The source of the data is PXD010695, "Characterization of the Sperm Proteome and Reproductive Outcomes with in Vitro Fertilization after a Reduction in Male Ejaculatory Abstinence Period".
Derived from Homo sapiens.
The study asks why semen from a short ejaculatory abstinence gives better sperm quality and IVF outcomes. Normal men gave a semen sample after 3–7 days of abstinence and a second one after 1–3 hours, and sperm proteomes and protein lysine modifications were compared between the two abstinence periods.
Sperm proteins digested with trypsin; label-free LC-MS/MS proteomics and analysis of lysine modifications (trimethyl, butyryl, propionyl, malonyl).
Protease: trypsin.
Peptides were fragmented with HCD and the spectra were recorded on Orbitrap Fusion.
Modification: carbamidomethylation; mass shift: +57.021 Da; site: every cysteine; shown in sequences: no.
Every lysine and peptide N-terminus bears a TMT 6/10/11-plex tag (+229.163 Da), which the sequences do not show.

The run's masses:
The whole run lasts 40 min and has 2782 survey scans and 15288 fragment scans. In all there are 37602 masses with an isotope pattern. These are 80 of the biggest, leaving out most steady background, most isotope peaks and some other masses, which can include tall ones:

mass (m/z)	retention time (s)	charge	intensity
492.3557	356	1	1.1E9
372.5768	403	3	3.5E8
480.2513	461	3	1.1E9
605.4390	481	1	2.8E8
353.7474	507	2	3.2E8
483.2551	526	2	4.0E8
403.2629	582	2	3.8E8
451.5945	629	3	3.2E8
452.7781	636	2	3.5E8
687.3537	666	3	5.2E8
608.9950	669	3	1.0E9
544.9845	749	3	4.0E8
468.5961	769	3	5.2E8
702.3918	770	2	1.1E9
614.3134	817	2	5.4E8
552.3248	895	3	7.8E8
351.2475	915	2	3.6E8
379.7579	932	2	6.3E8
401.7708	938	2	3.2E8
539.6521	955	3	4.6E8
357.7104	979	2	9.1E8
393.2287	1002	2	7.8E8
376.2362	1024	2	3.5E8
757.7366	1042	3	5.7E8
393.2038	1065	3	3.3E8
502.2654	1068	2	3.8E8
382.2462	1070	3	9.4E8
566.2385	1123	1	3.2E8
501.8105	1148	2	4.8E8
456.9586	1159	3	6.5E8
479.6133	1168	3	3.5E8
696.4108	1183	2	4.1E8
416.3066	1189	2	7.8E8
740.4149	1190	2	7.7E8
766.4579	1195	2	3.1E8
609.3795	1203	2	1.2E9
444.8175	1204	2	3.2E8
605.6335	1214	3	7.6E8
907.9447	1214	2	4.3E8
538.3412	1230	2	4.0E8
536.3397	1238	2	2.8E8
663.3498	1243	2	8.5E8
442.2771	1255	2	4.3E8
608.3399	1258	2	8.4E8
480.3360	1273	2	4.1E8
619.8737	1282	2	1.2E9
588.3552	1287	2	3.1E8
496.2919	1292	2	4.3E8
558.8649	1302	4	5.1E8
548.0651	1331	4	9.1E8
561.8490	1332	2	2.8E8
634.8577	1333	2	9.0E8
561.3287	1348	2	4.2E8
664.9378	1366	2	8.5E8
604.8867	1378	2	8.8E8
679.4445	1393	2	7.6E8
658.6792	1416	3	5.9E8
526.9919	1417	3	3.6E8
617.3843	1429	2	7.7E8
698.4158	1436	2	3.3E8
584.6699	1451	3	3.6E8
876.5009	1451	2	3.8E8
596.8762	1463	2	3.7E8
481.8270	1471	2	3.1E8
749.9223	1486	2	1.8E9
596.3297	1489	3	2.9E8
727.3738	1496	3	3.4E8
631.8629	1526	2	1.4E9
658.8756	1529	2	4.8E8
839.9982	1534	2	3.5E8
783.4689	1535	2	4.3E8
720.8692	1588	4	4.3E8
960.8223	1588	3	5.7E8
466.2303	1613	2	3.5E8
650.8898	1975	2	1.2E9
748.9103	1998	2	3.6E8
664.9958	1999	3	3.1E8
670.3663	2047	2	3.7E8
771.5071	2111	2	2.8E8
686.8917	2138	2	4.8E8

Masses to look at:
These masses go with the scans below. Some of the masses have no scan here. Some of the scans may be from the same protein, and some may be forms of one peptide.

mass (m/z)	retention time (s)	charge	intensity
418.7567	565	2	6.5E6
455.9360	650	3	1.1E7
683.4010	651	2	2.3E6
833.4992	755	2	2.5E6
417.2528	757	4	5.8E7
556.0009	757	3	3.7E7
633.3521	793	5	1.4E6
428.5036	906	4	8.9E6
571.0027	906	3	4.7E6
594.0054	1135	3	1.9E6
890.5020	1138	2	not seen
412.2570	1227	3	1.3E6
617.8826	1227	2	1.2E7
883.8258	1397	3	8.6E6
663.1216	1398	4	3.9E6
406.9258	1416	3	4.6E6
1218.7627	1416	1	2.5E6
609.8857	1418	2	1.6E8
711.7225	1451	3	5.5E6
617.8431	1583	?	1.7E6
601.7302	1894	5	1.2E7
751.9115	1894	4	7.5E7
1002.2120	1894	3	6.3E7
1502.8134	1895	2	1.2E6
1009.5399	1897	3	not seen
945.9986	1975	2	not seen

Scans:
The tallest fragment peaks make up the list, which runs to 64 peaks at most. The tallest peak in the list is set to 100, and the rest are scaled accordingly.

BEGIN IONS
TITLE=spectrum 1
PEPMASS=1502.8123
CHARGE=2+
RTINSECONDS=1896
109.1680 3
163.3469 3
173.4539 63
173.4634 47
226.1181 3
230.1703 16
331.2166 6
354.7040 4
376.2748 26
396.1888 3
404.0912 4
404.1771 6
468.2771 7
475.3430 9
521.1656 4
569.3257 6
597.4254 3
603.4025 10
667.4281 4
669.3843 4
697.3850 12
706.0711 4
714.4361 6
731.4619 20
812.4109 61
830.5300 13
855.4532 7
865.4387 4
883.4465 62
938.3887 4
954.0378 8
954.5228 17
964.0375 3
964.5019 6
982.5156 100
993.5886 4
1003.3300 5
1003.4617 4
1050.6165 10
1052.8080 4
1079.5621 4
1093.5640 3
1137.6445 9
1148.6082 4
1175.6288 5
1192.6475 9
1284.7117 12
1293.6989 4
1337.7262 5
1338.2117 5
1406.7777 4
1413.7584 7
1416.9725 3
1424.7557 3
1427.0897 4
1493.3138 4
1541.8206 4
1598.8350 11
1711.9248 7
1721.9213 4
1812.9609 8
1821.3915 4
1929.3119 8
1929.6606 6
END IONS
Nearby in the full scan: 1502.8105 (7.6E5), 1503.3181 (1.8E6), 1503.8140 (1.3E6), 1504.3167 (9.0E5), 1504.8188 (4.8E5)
Candidate: THTQDAVPLTLGQEFSGYVQQVK
Match probability: 0.99
Source protein: Fumarate hydratase, mitochondrial (FH, P07954)
Peak labels: 230.1703 is tag ion; 331.2166 is b1; 376.2748 is y1; 468.2771 is b2; 475.3430 is y2; 569.3257 is b3; 603.4025 is y3; 669.3843 is a4; 697.3850 is b4; 714.4361 is y4-17; 731.4619 is y4; 812.4109 is b5; 830.5300 is y5; 855.4532 is a6; 865.4387 is b6-18; 883.4465 is b6; 954.5228 is y15-18^2; 964.5019 is b7-18; 982.5156 is b7; 993.5886 is y6; 1050.6165 is y7; 1079.5621 is b8; 1137.6445 is y8; 1175.6288 is b9-17; 1192.6475 is b9; 1284.7117 is y9; 1293.6989 is b10; 1406.7777 is b11; 1413.7584 is y10; 1541.8206 is y11; 1598.8350 is y12; 1711.9248 is y13; 1812.9609 is y14

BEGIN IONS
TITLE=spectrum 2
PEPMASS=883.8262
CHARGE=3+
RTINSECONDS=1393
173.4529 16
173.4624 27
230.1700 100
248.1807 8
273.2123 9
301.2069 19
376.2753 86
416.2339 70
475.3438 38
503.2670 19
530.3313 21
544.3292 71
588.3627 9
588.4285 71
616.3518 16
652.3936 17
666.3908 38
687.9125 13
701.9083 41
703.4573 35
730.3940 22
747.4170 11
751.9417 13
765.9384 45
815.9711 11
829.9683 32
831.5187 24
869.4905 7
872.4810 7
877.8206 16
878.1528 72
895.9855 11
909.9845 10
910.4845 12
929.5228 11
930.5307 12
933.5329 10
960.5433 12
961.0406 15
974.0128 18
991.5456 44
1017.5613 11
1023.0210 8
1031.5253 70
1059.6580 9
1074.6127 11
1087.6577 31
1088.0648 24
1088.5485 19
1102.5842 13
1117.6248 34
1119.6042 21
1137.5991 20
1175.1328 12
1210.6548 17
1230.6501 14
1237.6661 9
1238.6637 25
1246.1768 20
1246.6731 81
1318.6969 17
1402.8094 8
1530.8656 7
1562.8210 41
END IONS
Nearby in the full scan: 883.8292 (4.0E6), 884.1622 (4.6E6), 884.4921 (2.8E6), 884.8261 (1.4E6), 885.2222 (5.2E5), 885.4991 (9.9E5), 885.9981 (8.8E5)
Candidate: ADSINKPFAQQCQDLVK
Match probability: 0.99
Source protein: Sphingomyelin phosphodiesterase 4 (SMPD4, Q9NXE4)
Peak labels: 230.1700 is tag ion; 273.2123 is a1; 301.2069 is b1; 376.2753 is y1; 416.2339 is b2; 475.3438 is y2; 503.2670 is b3; 544.3292 is b6^2; 588.4285 is y3; 616.3518 is b4; 666.3908 is b8^2; 701.9083 is b9^2; 703.4573 is y4; 730.3940 is b5; 765.9384 is b10^2; 829.9683 is b11^2; 831.5187 is y5; 877.8206 is precursor-18^3; 878.1528 is precursor-17^3; 909.9845 is b12^2; 910.4845 is b12^2 M+1; 960.5433 is y12^2; 961.0406 is y12^2 M+1; 974.0128 is b13^2; 991.5456 is y6; 1017.5613 is y13^2; 1023.0210 is b14-17^2; 1031.5253 is b14^2; 1059.6580 is a6; 1087.6577 is b6; 1088.0648 is b15^2; 1102.5842 is y7-17; 1117.6248 is y15^2; 1119.6042 is y7; 1137.5991 is b16^2; 1175.1328 is y16^2; 1318.6969 is y9; 1402.8094 is b9; 1530.8656 is b10; 1562.8210 is y11

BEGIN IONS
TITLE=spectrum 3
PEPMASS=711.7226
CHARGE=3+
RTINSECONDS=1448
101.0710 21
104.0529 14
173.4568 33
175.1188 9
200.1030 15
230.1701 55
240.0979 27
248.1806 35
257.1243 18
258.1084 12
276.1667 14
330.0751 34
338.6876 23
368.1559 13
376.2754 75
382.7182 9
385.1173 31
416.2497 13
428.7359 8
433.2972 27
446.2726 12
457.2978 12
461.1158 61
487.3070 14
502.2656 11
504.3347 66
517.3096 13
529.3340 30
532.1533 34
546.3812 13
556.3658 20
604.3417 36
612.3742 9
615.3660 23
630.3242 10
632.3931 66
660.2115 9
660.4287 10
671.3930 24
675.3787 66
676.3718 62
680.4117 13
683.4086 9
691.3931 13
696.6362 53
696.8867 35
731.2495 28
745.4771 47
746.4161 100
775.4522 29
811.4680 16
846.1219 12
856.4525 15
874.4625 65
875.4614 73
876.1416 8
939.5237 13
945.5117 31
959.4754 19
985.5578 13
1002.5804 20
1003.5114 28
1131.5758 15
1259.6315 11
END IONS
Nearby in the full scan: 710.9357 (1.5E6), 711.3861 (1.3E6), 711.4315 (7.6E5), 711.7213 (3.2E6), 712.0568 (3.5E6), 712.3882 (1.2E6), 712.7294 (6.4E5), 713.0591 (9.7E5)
Candidate: WLM(+15.99)AQQQQELQQK
Match probability: 0.99
Source protein: Coiled-coil domain-containing protein 200 (CCDC200, A0A1B0GVQ3)
Peak labels: 101.0710 is Q immonium; 104.0529 is M immonium; 230.1701 is tag ion; 376.2754 is y1; 416.2497 is b1; 487.3070 is y2-17; 504.3347 is y2; 529.3340 is b2; 612.3742 is b3-64; 615.3660 is y3-17; 632.3931 is y3; 676.3718 is b3; 683.4086 is b4-64; 745.4771 is y4; 811.4680 is b5-64; 875.4614 is b5; 939.5237 is b6-64; 985.5578 is y6-17; 1002.5804 is y6; 1131.5758 is b7; 1259.6315 is b8

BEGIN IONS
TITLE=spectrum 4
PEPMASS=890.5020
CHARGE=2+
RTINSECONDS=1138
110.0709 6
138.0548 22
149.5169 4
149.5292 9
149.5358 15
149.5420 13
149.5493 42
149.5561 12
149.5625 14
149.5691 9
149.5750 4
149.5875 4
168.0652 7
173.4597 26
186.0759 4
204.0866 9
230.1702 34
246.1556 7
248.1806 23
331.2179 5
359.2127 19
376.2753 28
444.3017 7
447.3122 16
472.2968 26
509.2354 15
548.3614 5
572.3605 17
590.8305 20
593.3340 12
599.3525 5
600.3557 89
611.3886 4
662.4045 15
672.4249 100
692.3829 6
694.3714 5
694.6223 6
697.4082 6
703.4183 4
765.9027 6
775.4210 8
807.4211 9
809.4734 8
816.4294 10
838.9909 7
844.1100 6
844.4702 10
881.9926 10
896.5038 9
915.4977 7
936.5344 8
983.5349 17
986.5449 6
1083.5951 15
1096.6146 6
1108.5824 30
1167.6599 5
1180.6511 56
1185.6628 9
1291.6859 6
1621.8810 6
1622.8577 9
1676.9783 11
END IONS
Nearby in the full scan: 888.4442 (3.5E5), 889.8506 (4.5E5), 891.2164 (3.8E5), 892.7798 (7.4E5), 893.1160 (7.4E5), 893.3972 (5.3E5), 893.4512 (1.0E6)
Candidate: ELQPPAAGDPQAK
Match probability: 0.99
Source protein: TBC1 domain family member 9B (TBC1D9B, Q66K14)
Peak labels: 230.1702 is tag ion; 331.2179 is a1; 359.2127 is b1; 376.2753 is y1; 444.3017 is a2; 447.3122 is y2; 472.2968 is b2; 509.2354 is int. PPAAGD; 572.3605 is a3; 590.8305 is y10^2; 600.3557 is b3; 672.4249 is y4; 697.4082 is b4; 844.4702 is y6; 881.9926 is precursor-17^2; 936.5344 is b7; 986.5449 is y8; 1083.5951 is y9; 1108.5824 is b9; 1180.6511 is y10; 1291.6859 is y11-17

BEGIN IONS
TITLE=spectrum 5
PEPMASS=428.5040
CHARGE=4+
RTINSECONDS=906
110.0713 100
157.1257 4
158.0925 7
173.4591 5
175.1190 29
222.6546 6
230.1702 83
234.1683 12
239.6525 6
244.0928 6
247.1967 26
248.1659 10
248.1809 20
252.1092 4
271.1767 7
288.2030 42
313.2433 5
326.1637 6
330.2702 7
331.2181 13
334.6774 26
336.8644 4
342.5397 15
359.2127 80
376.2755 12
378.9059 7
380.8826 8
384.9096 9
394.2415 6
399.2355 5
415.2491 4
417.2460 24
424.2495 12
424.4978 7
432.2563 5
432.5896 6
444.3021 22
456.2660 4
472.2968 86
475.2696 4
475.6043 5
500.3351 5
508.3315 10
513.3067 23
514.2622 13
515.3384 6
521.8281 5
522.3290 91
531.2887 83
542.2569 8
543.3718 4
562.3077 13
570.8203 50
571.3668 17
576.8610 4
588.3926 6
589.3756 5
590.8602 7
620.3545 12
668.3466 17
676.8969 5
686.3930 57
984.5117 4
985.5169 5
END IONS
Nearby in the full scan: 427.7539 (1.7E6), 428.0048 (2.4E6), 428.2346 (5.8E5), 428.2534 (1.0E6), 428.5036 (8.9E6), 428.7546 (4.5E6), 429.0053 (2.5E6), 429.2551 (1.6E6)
Candidate: EIVN(+0.98)KHNELR
Match probability: 0.99
Source protein: Cysteine-rich secretory protein 2 (CRISP2, P16562) (or a close relative)
Peak labels: 110.0713 is H immonium; 158.0925 is y1-17; 175.1190 is y1; 230.1702 is tag ion; 244.0928 is int. NE; 252.1092 is int. HN; 271.1767 is y2-17; 288.2030 is y2; 326.1637 is y5-17^2; 331.2181 is a1; 334.6774 is y5^2; 342.5397 is y6^3; 359.2127 is b1; 380.8826 is y7^3; 394.2415 is b6^3; 399.2355 is y3-18; 417.2460 is y3; 424.2495 is precursor-17^4; 424.4978 is precursor-17^4 M+1; 432.2563 is b7^3; 432.5896 is b7^3 M+1; 444.3021 is a2; 472.2968 is b2; 475.2696 is b8^3; 475.6043 is b8^3 M+1; 513.3067 is y6^2; 514.2622 is y4-17; 522.3290 is b5^2; 531.2887 is y4; 543.3718 is a3; 562.3077 is y7-17^2; 570.8203 is y7^2; 571.3668 is b3; 590.8602 is b6^2; 620.3545 is y8^2; 668.3466 is y5; 676.8969 is y9^2; 686.3930 is b4

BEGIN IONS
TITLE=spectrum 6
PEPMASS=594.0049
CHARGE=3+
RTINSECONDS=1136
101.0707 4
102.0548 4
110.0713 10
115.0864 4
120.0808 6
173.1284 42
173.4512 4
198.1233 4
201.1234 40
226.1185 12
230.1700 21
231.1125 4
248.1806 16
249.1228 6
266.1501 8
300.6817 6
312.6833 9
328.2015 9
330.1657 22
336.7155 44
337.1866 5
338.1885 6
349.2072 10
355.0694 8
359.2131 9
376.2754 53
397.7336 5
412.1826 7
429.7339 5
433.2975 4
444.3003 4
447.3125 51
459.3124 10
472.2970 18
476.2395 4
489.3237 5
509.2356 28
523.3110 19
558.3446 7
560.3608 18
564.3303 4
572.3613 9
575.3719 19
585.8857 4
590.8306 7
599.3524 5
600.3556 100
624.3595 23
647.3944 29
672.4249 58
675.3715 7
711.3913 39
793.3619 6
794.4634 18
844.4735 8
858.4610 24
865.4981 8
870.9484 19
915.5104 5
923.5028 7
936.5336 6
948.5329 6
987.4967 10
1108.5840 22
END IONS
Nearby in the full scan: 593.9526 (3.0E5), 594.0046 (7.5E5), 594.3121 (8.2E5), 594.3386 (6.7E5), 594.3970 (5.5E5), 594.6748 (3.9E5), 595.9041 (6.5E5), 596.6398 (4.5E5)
The same neutral mass as scan 4, in a different charge state and at about the same time. Shared peaks include that scan's b3, b7, b9, y1, y2, y4, y6 and y10^2.
Candidate: ELQPPAAGDPQAK
Match probability: 0.99
Source protein: TBC1 domain family member 9B (TBC1D9B, Q66K14)
Peak labels: 101.0707 is Q immonium; 102.0548 is E immonium; 198.1233 is int. QP-28; 226.1185 is int. QP; 230.1700 is tag ion; 266.1501 is int. PPA; 328.2015 is y4-17^2; 336.7155 is y4^2; 337.1866 is int. PPAA; 359.2131 is b1; 376.2754 is y1; 412.1826 is int. DPQA; 444.3003 is a2; 447.3125 is y2; 472.2970 is b2; 509.2356 is int. PPAAGD; 558.3446 is y3-17; 572.3613 is a3; 575.3719 is y3; 590.8306 is y10^2; 600.3556 is b3; 672.4249 is y4; 794.4634 is b5; 844.4735 is y6; 865.4981 is b6; 915.5104 is y7; 936.5336 is b7; 1108.5840 is b9

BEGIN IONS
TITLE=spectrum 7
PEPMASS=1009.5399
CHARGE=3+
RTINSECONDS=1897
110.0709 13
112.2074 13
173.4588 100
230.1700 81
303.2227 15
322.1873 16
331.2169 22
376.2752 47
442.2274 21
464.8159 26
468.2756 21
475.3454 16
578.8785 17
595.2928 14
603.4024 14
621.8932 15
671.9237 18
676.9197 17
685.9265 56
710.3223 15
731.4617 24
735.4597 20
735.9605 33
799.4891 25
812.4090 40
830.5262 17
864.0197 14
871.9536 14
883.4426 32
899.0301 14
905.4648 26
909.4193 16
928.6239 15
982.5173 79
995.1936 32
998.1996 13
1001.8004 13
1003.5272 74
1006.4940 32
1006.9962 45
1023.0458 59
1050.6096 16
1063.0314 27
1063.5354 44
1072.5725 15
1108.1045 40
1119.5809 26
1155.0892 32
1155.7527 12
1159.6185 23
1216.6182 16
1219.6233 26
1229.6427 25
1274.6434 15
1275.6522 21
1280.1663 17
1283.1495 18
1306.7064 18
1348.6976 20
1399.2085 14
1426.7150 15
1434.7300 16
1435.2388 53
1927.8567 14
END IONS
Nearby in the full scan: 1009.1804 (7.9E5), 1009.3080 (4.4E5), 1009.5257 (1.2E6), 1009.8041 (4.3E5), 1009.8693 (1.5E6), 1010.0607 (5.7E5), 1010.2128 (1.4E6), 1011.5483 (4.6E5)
Against scan 1, the neutral mass is about 21.99 Da heavier. Shared peaks include that scan's b6, b7, y1, y2, y3, y4, y5 and y7.
Candidate: THTQDAVPLTLGQEFSGYVQQVK with a sodium ion in place of a proton (+21.982 Da); the site is not settled
Match probability: 0.90
Source protein: Fumarate hydratase, mitochondrial (FH, P07954)
Peak labels: 110.0709 is H immonium; 230.1700 is tag ion; 303.2227 is a1; 331.2169 is b1; 376.2752 is y1; 442.2274 is b6^2; 468.2756 is b2; 475.3454 is y2; 603.4024 is y3; 731.4617 is y4; 812.4090 is b5; 830.5262 is y5; 871.9536 is b14^2; 883.4426 is b6; 982.5173 is b7; 1003.5272 is precursor-18^3; 1023.0458 is y16^2; 1050.6096 is y7; 1072.5725 is y17^2; 1108.1045 is y18^2; 1229.6427 is y20^2; 1280.1663 is y21^2; 1348.6976 is y22^2

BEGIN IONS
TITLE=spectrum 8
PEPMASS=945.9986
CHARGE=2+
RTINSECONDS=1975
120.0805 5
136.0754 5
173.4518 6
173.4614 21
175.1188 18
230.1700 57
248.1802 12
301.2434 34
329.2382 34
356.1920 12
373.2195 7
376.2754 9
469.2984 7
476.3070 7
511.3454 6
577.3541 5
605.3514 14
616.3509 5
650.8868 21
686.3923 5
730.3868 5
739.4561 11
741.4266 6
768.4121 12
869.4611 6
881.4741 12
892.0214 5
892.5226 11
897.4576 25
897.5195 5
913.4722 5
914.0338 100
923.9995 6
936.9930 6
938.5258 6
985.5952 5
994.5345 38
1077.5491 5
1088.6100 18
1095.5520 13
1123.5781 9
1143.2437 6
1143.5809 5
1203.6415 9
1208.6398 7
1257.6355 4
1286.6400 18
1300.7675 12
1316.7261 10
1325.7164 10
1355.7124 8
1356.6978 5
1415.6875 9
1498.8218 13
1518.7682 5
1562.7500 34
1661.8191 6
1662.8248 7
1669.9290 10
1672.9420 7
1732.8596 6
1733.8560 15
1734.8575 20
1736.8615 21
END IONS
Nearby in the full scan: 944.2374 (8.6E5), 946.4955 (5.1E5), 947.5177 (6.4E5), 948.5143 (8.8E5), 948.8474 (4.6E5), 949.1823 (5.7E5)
Candidate: VFEYEPTIFYPTR
Match probability: 0.99
Source protein: YjeF N-terminal domain-containing protein 3 (YJEFN3, A6XGL0)
Peak labels: 120.0805 is F immonium; 136.0754 is Y immonium; 175.1188 is y1; 230.1700 is tag ion; 301.2434 is a1; 329.2382 is b1; 356.1920 is y3-17; 373.2195 is y3; 476.3070 is b2; 577.3541 is a3; 605.3514 is b3; 768.4121 is b4; 869.4611 is a5; 897.4576 is b5; 936.9930 is precursor-18^2; 994.5345 is y8; 1077.5491 is b7-18; 1095.5520 is b7; 1123.5781 is y9; 1208.6398 is b8; 1286.6400 is y10; 1355.7124 is b9; 1415.6875 is y11; 1518.7682 is b10; 1562.7500 is y12

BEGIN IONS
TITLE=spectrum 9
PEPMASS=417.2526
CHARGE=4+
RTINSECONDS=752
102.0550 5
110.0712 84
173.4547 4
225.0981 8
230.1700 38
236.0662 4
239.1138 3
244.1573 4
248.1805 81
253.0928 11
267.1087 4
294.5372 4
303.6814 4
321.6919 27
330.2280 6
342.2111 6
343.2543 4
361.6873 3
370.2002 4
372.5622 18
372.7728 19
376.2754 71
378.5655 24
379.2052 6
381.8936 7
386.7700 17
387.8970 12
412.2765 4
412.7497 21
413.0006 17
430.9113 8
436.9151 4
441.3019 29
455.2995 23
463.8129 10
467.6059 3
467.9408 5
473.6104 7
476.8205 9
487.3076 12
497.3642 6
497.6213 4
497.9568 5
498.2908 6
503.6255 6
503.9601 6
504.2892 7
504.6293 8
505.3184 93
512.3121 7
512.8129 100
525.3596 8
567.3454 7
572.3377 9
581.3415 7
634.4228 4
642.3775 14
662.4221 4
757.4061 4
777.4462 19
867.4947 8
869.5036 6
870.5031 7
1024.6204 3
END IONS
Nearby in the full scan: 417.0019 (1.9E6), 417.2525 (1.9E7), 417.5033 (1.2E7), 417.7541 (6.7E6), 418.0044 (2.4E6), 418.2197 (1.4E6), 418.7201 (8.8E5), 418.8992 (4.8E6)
Candidate: IELPTQLHEK
Match probability: 0.90
Source protein: Dedicator of cytokinesis protein 9 (DOCK9, Q9BZ29) (or a close relative)
Peak labels: 102.0550 is E immonium; 110.0712 is H immonium; 230.1700 is tag ion; 244.1573 is y2-18^2; 321.6919 is y3^2; 343.2543 is b1; 376.2754 is y1; 379.2052 is int. QLH; 412.7497 is precursor-18^4; 413.0006 is precursor-17^4; 487.3076 is y2-18; 505.3184 is y2; 572.3377 is b8-18^2; 581.3415 is b8^2; 642.3775 is y3; 1024.6204 is b7

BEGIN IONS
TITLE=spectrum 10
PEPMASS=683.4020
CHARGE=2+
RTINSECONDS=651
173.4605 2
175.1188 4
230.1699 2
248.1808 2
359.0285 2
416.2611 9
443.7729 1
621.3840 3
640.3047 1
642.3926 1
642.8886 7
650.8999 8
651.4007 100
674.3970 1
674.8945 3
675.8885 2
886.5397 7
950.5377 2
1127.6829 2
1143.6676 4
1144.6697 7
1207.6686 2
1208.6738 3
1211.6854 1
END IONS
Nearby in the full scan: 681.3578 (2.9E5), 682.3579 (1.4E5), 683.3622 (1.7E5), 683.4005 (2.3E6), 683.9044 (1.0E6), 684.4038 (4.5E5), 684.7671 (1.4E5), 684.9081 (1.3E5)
Candidate: M(+15.99)KTDIQR
Match probability: 0.90
Source protein: ATP-dependent 6-phosphofructokinase, liver type (PFKL, P17858)
Peak labels: 175.1188 is y1; 230.1699 is tag ion; 416.2611 is y3; 651.4007 is precursor-64^2; 674.3970 is precursor-18^2; 674.8945 is precursor-17^2; 886.5397 is b4-64; 950.5377 is b4; 1127.6829 is b6-64

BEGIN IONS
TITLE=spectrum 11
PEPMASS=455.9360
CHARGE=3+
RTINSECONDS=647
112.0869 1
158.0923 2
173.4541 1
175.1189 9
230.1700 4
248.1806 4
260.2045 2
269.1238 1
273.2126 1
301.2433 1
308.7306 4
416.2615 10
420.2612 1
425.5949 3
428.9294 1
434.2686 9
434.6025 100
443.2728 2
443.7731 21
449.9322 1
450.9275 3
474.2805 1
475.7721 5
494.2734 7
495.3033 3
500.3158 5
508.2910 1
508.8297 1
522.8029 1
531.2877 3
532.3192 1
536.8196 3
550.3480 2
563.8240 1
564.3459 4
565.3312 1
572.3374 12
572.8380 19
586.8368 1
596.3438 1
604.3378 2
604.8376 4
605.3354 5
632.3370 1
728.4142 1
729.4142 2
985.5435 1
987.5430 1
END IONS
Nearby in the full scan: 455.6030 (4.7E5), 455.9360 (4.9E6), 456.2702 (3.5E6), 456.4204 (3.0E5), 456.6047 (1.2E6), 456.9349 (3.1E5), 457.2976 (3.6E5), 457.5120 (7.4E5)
Candidate: M(+15.99)KTDIQR
Match probability: 0.90
Source protein: ATP-dependent 6-phosphofructokinase, liver type (PFKL, P17858)
Peak labels: 112.0869 is R-17 immonium; 158.0923 is y1-17; 175.1189 is y1; 230.1700 is tag ion; 416.2615 is y3; 434.6025 is precursor-64^3; 449.9322 is precursor-18^3; 475.7721 is b4^2; 495.3033 is y6^2; 531.2877 is y4; 532.3192 is b5^2; 596.3438 is b6^2; 632.3370 is y5

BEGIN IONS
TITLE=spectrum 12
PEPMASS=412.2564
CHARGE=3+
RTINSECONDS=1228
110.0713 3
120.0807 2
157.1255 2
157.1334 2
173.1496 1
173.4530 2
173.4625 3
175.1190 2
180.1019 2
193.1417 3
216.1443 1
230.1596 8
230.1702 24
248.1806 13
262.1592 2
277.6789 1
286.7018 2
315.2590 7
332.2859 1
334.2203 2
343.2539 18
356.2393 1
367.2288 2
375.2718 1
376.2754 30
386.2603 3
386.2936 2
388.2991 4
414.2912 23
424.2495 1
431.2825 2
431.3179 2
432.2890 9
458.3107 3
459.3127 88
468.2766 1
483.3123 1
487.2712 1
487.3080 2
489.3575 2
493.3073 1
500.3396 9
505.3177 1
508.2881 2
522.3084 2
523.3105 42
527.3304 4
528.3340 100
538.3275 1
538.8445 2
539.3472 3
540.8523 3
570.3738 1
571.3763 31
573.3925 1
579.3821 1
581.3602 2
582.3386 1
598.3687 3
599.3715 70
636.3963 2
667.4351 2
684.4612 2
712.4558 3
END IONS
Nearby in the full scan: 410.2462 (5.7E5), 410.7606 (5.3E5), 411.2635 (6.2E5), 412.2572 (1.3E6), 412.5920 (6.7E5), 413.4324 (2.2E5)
Candidate: IANAIM(+15.99)K
Match probability: 0.99
Source protein: Fumarate hydratase, mitochondrial (FH, P07954)
Peak labels: 230.1596 is y2-64^2; 230.1702 is tag ion; 262.1592 is y2^2; 315.2590 is a1; 343.2539 is b1; 376.2754 is y1; 386.2936 is a2; 414.2912 is b2; 459.3127 is y2-64; 500.3396 is a3; 523.3105 is y2; 528.3340 is b3; 571.3763 is a4; 581.3602 is b4-18; 582.3386 is b4-17; 599.3715 is b4; 636.3963 is y3; 684.4612 is a5; 712.4558 is b5

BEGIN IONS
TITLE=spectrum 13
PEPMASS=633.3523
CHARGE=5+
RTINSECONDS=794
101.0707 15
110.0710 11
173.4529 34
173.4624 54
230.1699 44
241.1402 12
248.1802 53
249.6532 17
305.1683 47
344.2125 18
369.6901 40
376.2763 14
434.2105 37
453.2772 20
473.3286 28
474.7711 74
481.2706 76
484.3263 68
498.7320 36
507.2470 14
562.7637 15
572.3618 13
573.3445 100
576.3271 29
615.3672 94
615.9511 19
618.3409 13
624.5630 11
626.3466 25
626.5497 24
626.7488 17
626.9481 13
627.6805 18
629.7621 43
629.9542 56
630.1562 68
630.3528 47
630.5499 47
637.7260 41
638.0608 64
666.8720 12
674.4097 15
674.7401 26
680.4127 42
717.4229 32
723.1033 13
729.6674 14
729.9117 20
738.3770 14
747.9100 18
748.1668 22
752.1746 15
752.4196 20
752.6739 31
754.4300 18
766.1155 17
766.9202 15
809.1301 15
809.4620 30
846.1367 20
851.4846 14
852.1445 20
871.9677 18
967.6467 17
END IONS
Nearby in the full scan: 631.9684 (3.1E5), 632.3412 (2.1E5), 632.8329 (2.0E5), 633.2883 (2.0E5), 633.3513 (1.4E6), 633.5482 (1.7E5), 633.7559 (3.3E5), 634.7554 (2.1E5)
Candidate: NHQEEEQQSEEKLQPHKK
Match probability: 0.99
Source protein: Coiled-coil domain-containing protein 200 (CCDC200, A0A1B0GVQ3)
Peak labels: 101.0707 is Q immonium; 110.0710 is H immonium; 230.1699 is tag ion; 241.1402 is b2^2; 305.1683 is b3^2; 344.2125 is b1; 369.6901 is b4^2; 376.2763 is y1; 434.2105 is b5^2; 453.2772 is a2; 481.2706 is b2; 484.3263 is y4^2; 498.7320 is b6^2; 562.7637 is b7^2; 629.7621 is precursor-18^5; 629.9542 is precursor-17^5; 630.1562 is precursor-17^5 M+1; 630.3528 is precursor-17^5 M+2; 630.5499 is precursor-17^5 M+3; 637.7260 is y10^3; 638.0608 is y10^3 M+1; 680.4127 is y11^3; 723.1033 is y12^3; 738.3770 is b4; 766.1155 is y13^3; 809.1301 is y14^3; 809.4620 is y14^3 M+1; 852.1445 is y15^3; 967.6467 is y4

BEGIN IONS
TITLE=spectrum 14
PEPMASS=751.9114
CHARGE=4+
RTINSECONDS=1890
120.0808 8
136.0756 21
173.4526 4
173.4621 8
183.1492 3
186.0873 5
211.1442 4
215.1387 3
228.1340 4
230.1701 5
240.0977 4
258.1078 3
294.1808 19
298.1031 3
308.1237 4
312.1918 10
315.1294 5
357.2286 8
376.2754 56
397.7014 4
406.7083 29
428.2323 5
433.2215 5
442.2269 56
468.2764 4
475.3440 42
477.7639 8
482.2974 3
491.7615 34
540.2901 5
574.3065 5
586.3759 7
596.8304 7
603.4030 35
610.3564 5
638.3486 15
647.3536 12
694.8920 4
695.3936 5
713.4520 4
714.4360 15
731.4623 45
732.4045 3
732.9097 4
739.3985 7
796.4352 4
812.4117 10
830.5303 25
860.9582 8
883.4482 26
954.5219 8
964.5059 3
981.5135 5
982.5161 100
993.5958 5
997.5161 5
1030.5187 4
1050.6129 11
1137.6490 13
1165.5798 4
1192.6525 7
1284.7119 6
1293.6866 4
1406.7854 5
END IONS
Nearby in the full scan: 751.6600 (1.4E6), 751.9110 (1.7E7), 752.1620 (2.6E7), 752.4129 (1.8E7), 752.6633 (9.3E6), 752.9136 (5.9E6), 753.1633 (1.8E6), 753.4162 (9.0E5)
Same neutral mass as scan 1, in a different charge state and at about the same time. Shared peaks include that scan's y2, y3, y4, y5, y6, y7, y8 and y9.
Candidate: THTQDAVPLTLGQEFSGYVQQVK
Match probability: 0.99
Source protein: Fumarate hydratase, mitochondrial (FH, P07954)
Peak labels: 120.0808 is F immonium; 136.0756 is Y immonium; 183.1492 is int. PL-28; 186.0873 is int. GQ; 211.1442 is int. PL; 215.1387 is int. LT; 228.1340 is int. VQ; 230.1701 is tag ion; 240.0977 is int. QE-18; 258.1078 is int. QE; 294.1808 is int. PLT-18; 308.1237 is int. SGY; 312.1918 is int. PLT; 315.1294 is int. QDA; 376.2754 is y1; 397.7014 is b5-18^2; 406.7083 is b5^2; 433.2215 is b6-18^2; 442.2269 is b6^2; 468.2764 is b2; 475.3440 is y2; 482.2974 is int. PLTLG; 491.7615 is b7^2; 540.2901 is b8^2; 586.3759 is y3-17; 596.8304 is b9^2; 603.4030 is y3; 610.3564 is int. PLTLGQ; 638.3486 is b10-18^2; 647.3536 is b10^2; 694.8920 is b11-18^2; 695.3936 is b11-18^2 M+1; 713.4520 is y4-18; 714.4360 is y4-17; 731.4623 is y4; 732.4045 is b12^2; 732.9097 is b12^2 M+1; 796.4352 is b13^2; 812.4117 is b5; 830.5303 is y5; 860.9582 is b14^2; 883.4482 is b6; 954.5219 is y15-18^2; 964.5059 is b7-18; 982.5161 is b7; 993.5958 is y6; 997.5161 is b17-18^2; 1050.6129 is y7; 1137.6490 is y8; 1192.6525 is b9; 1284.7119 is y9; 1406.7854 is b11

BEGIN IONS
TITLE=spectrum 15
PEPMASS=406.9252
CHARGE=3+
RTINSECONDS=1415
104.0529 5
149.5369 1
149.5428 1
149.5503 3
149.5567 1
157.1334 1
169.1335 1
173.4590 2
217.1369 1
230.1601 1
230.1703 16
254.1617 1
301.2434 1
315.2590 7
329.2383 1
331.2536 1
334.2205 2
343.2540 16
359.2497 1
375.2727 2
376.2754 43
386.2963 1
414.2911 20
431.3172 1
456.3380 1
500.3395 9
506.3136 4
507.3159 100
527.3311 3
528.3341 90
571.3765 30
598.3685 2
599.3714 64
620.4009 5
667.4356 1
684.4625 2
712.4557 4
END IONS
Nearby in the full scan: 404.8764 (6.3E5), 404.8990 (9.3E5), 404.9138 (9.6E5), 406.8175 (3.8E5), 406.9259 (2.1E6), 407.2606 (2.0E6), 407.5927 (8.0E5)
Compared with scan 12, the neutral mass is about 15.99 Da lighter. The peaks in common include scan 12's b1, b2, b3, b4, b5 and y1. Shifted by that mass, divided by the ion's charge: that scan's y2 to 507.3159, y2^2 to 254.1617, y3 to 620.4009.
Candidate: IANAIMK
Match probability: 0.99
Source protein: Fumarate hydratase, mitochondrial (FH, P07954)
Peak labels: 104.0529 is M immonium; 230.1703 is tag ion; 254.1617 is y2^2; 315.2590 is a1; 343.2540 is b1; 359.2497 is y1-17; 376.2754 is y1; 386.2963 is a2; 414.2911 is b2; 500.3395 is a3; 507.3159 is y2; 528.3341 is b3; 571.3765 is a4; 599.3714 is b4; 620.4009 is y3; 684.4625 is a5; 712.4557 is b5

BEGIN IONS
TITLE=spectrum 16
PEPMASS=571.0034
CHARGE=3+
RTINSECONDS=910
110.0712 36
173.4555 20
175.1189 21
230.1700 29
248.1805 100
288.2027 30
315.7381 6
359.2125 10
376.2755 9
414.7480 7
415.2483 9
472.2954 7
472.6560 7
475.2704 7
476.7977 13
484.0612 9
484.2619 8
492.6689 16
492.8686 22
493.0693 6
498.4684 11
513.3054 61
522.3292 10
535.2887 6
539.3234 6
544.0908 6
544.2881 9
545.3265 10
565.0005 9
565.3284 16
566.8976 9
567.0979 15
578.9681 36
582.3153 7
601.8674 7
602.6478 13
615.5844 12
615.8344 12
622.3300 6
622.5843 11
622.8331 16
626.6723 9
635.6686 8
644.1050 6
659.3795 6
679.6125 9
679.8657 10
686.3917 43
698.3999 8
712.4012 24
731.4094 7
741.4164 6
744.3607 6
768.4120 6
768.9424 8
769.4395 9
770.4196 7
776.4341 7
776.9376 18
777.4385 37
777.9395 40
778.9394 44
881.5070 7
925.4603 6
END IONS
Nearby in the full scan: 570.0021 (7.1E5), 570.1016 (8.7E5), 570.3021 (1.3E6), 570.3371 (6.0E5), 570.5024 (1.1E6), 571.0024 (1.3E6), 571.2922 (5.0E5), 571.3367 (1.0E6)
Same neutral mass as scan 5, at another charge and at about the same time. Recurring here: scan 5's b1, b2, b4, b5^2, y1, y2 and y6^2.
Candidate: EIVN(+0.98)KHNELR
Match probability: 0.98
Source protein: Cysteine-rich secretory protein 2 (CRISP2, P16562) (or a close relative)
Peak labels: 110.0712 is H immonium; 175.1189 is y1; 230.1700 is tag ion; 288.2027 is y2; 359.2125 is b1; 472.2954 is b2; 513.3054 is y6^2; 522.3292 is b5^2; 565.0005 is precursor-18^3; 565.3284 is precursor-17^3; 686.3917 is b4; 712.4012 is b8^2; 768.9424 is b9^2; 769.4395 is b9^2 M+1

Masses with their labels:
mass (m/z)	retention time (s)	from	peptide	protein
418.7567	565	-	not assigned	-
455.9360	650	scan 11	M(+15.99)KTDIQR	PFKL
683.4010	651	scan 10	M(+15.99)KTDIQR	PFKL
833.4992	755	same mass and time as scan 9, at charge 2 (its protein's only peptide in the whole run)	IELPTQLHEK	DOCK9 (or a close relative) (rests on one peptide)
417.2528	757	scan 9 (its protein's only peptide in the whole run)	IELPTQLHEK	DOCK9 (or a close relative) (rests on one peptide)
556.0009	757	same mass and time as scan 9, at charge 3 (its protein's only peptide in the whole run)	IELPTQLHEK	DOCK9 (or a close relative) (rests on one peptide)
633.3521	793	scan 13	NHQEEEQQSEEKLQPHKK	CCDC200
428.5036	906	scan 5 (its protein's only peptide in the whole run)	EIVN(+0.98)KHNELR	CRISP2 (or a close relative) (rests on one peptide)
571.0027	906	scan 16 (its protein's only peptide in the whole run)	EIVN(+0.98)KHNELR	CRISP2 (or a close relative) (rests on one peptide)
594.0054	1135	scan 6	ELQPPAAGDPQAK	TBC1D9B
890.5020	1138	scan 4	ELQPPAAGDPQAK	TBC1D9B
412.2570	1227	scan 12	IANAIM(+15.99)K	FH
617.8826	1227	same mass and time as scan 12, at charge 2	IANAIM(+15.99)K	FH
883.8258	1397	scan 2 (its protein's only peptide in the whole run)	ADSINKPFAQQCQDLVK	SMPD4 (rests on one peptide)
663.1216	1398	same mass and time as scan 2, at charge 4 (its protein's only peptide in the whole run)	ADSINKPFAQQCQDLVK	SMPD4 (rests on one peptide)
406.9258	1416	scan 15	IANAIMK	FH
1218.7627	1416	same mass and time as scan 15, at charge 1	IANAIMK	FH
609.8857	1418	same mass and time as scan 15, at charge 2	IANAIMK	FH
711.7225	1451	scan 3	WLM(+15.99)AQQQQELQQK	CCDC200
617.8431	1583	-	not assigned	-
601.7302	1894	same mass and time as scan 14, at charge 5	THTQDAVPLTLGQEFSGYVQQVK	FH
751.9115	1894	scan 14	THTQDAVPLTLGQEFSGYVQQVK	FH
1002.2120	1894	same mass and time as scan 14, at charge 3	THTQDAVPLTLGQEFSGYVQQVK	FH
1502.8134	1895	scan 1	THTQDAVPLTLGQEFSGYVQQVK	FH
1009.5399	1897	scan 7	THTQDAVPLTLGQEFSGYVQQVK plus a sodium ion in place of a proton (+21.982 Da), site not determined	FH
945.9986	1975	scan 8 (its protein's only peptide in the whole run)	VFEYEPTIFYPTR	YJEFN3 (rests on one peptide)

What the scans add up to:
- Scans 1, 7, 12, 14 and 15: 2 peptides of Fumarate hydratase, mitochondrial (FH, P07954). These scans cover residues 116-122 and 234-256 of its 510 residues.
- Scans 3 and 13: 2 peptides of Coiled-coil domain-containing protein 200 (CCDC200, A0A1B0GVQ3). These scans cover residues 21-33 and 39-56 of its 168 residues.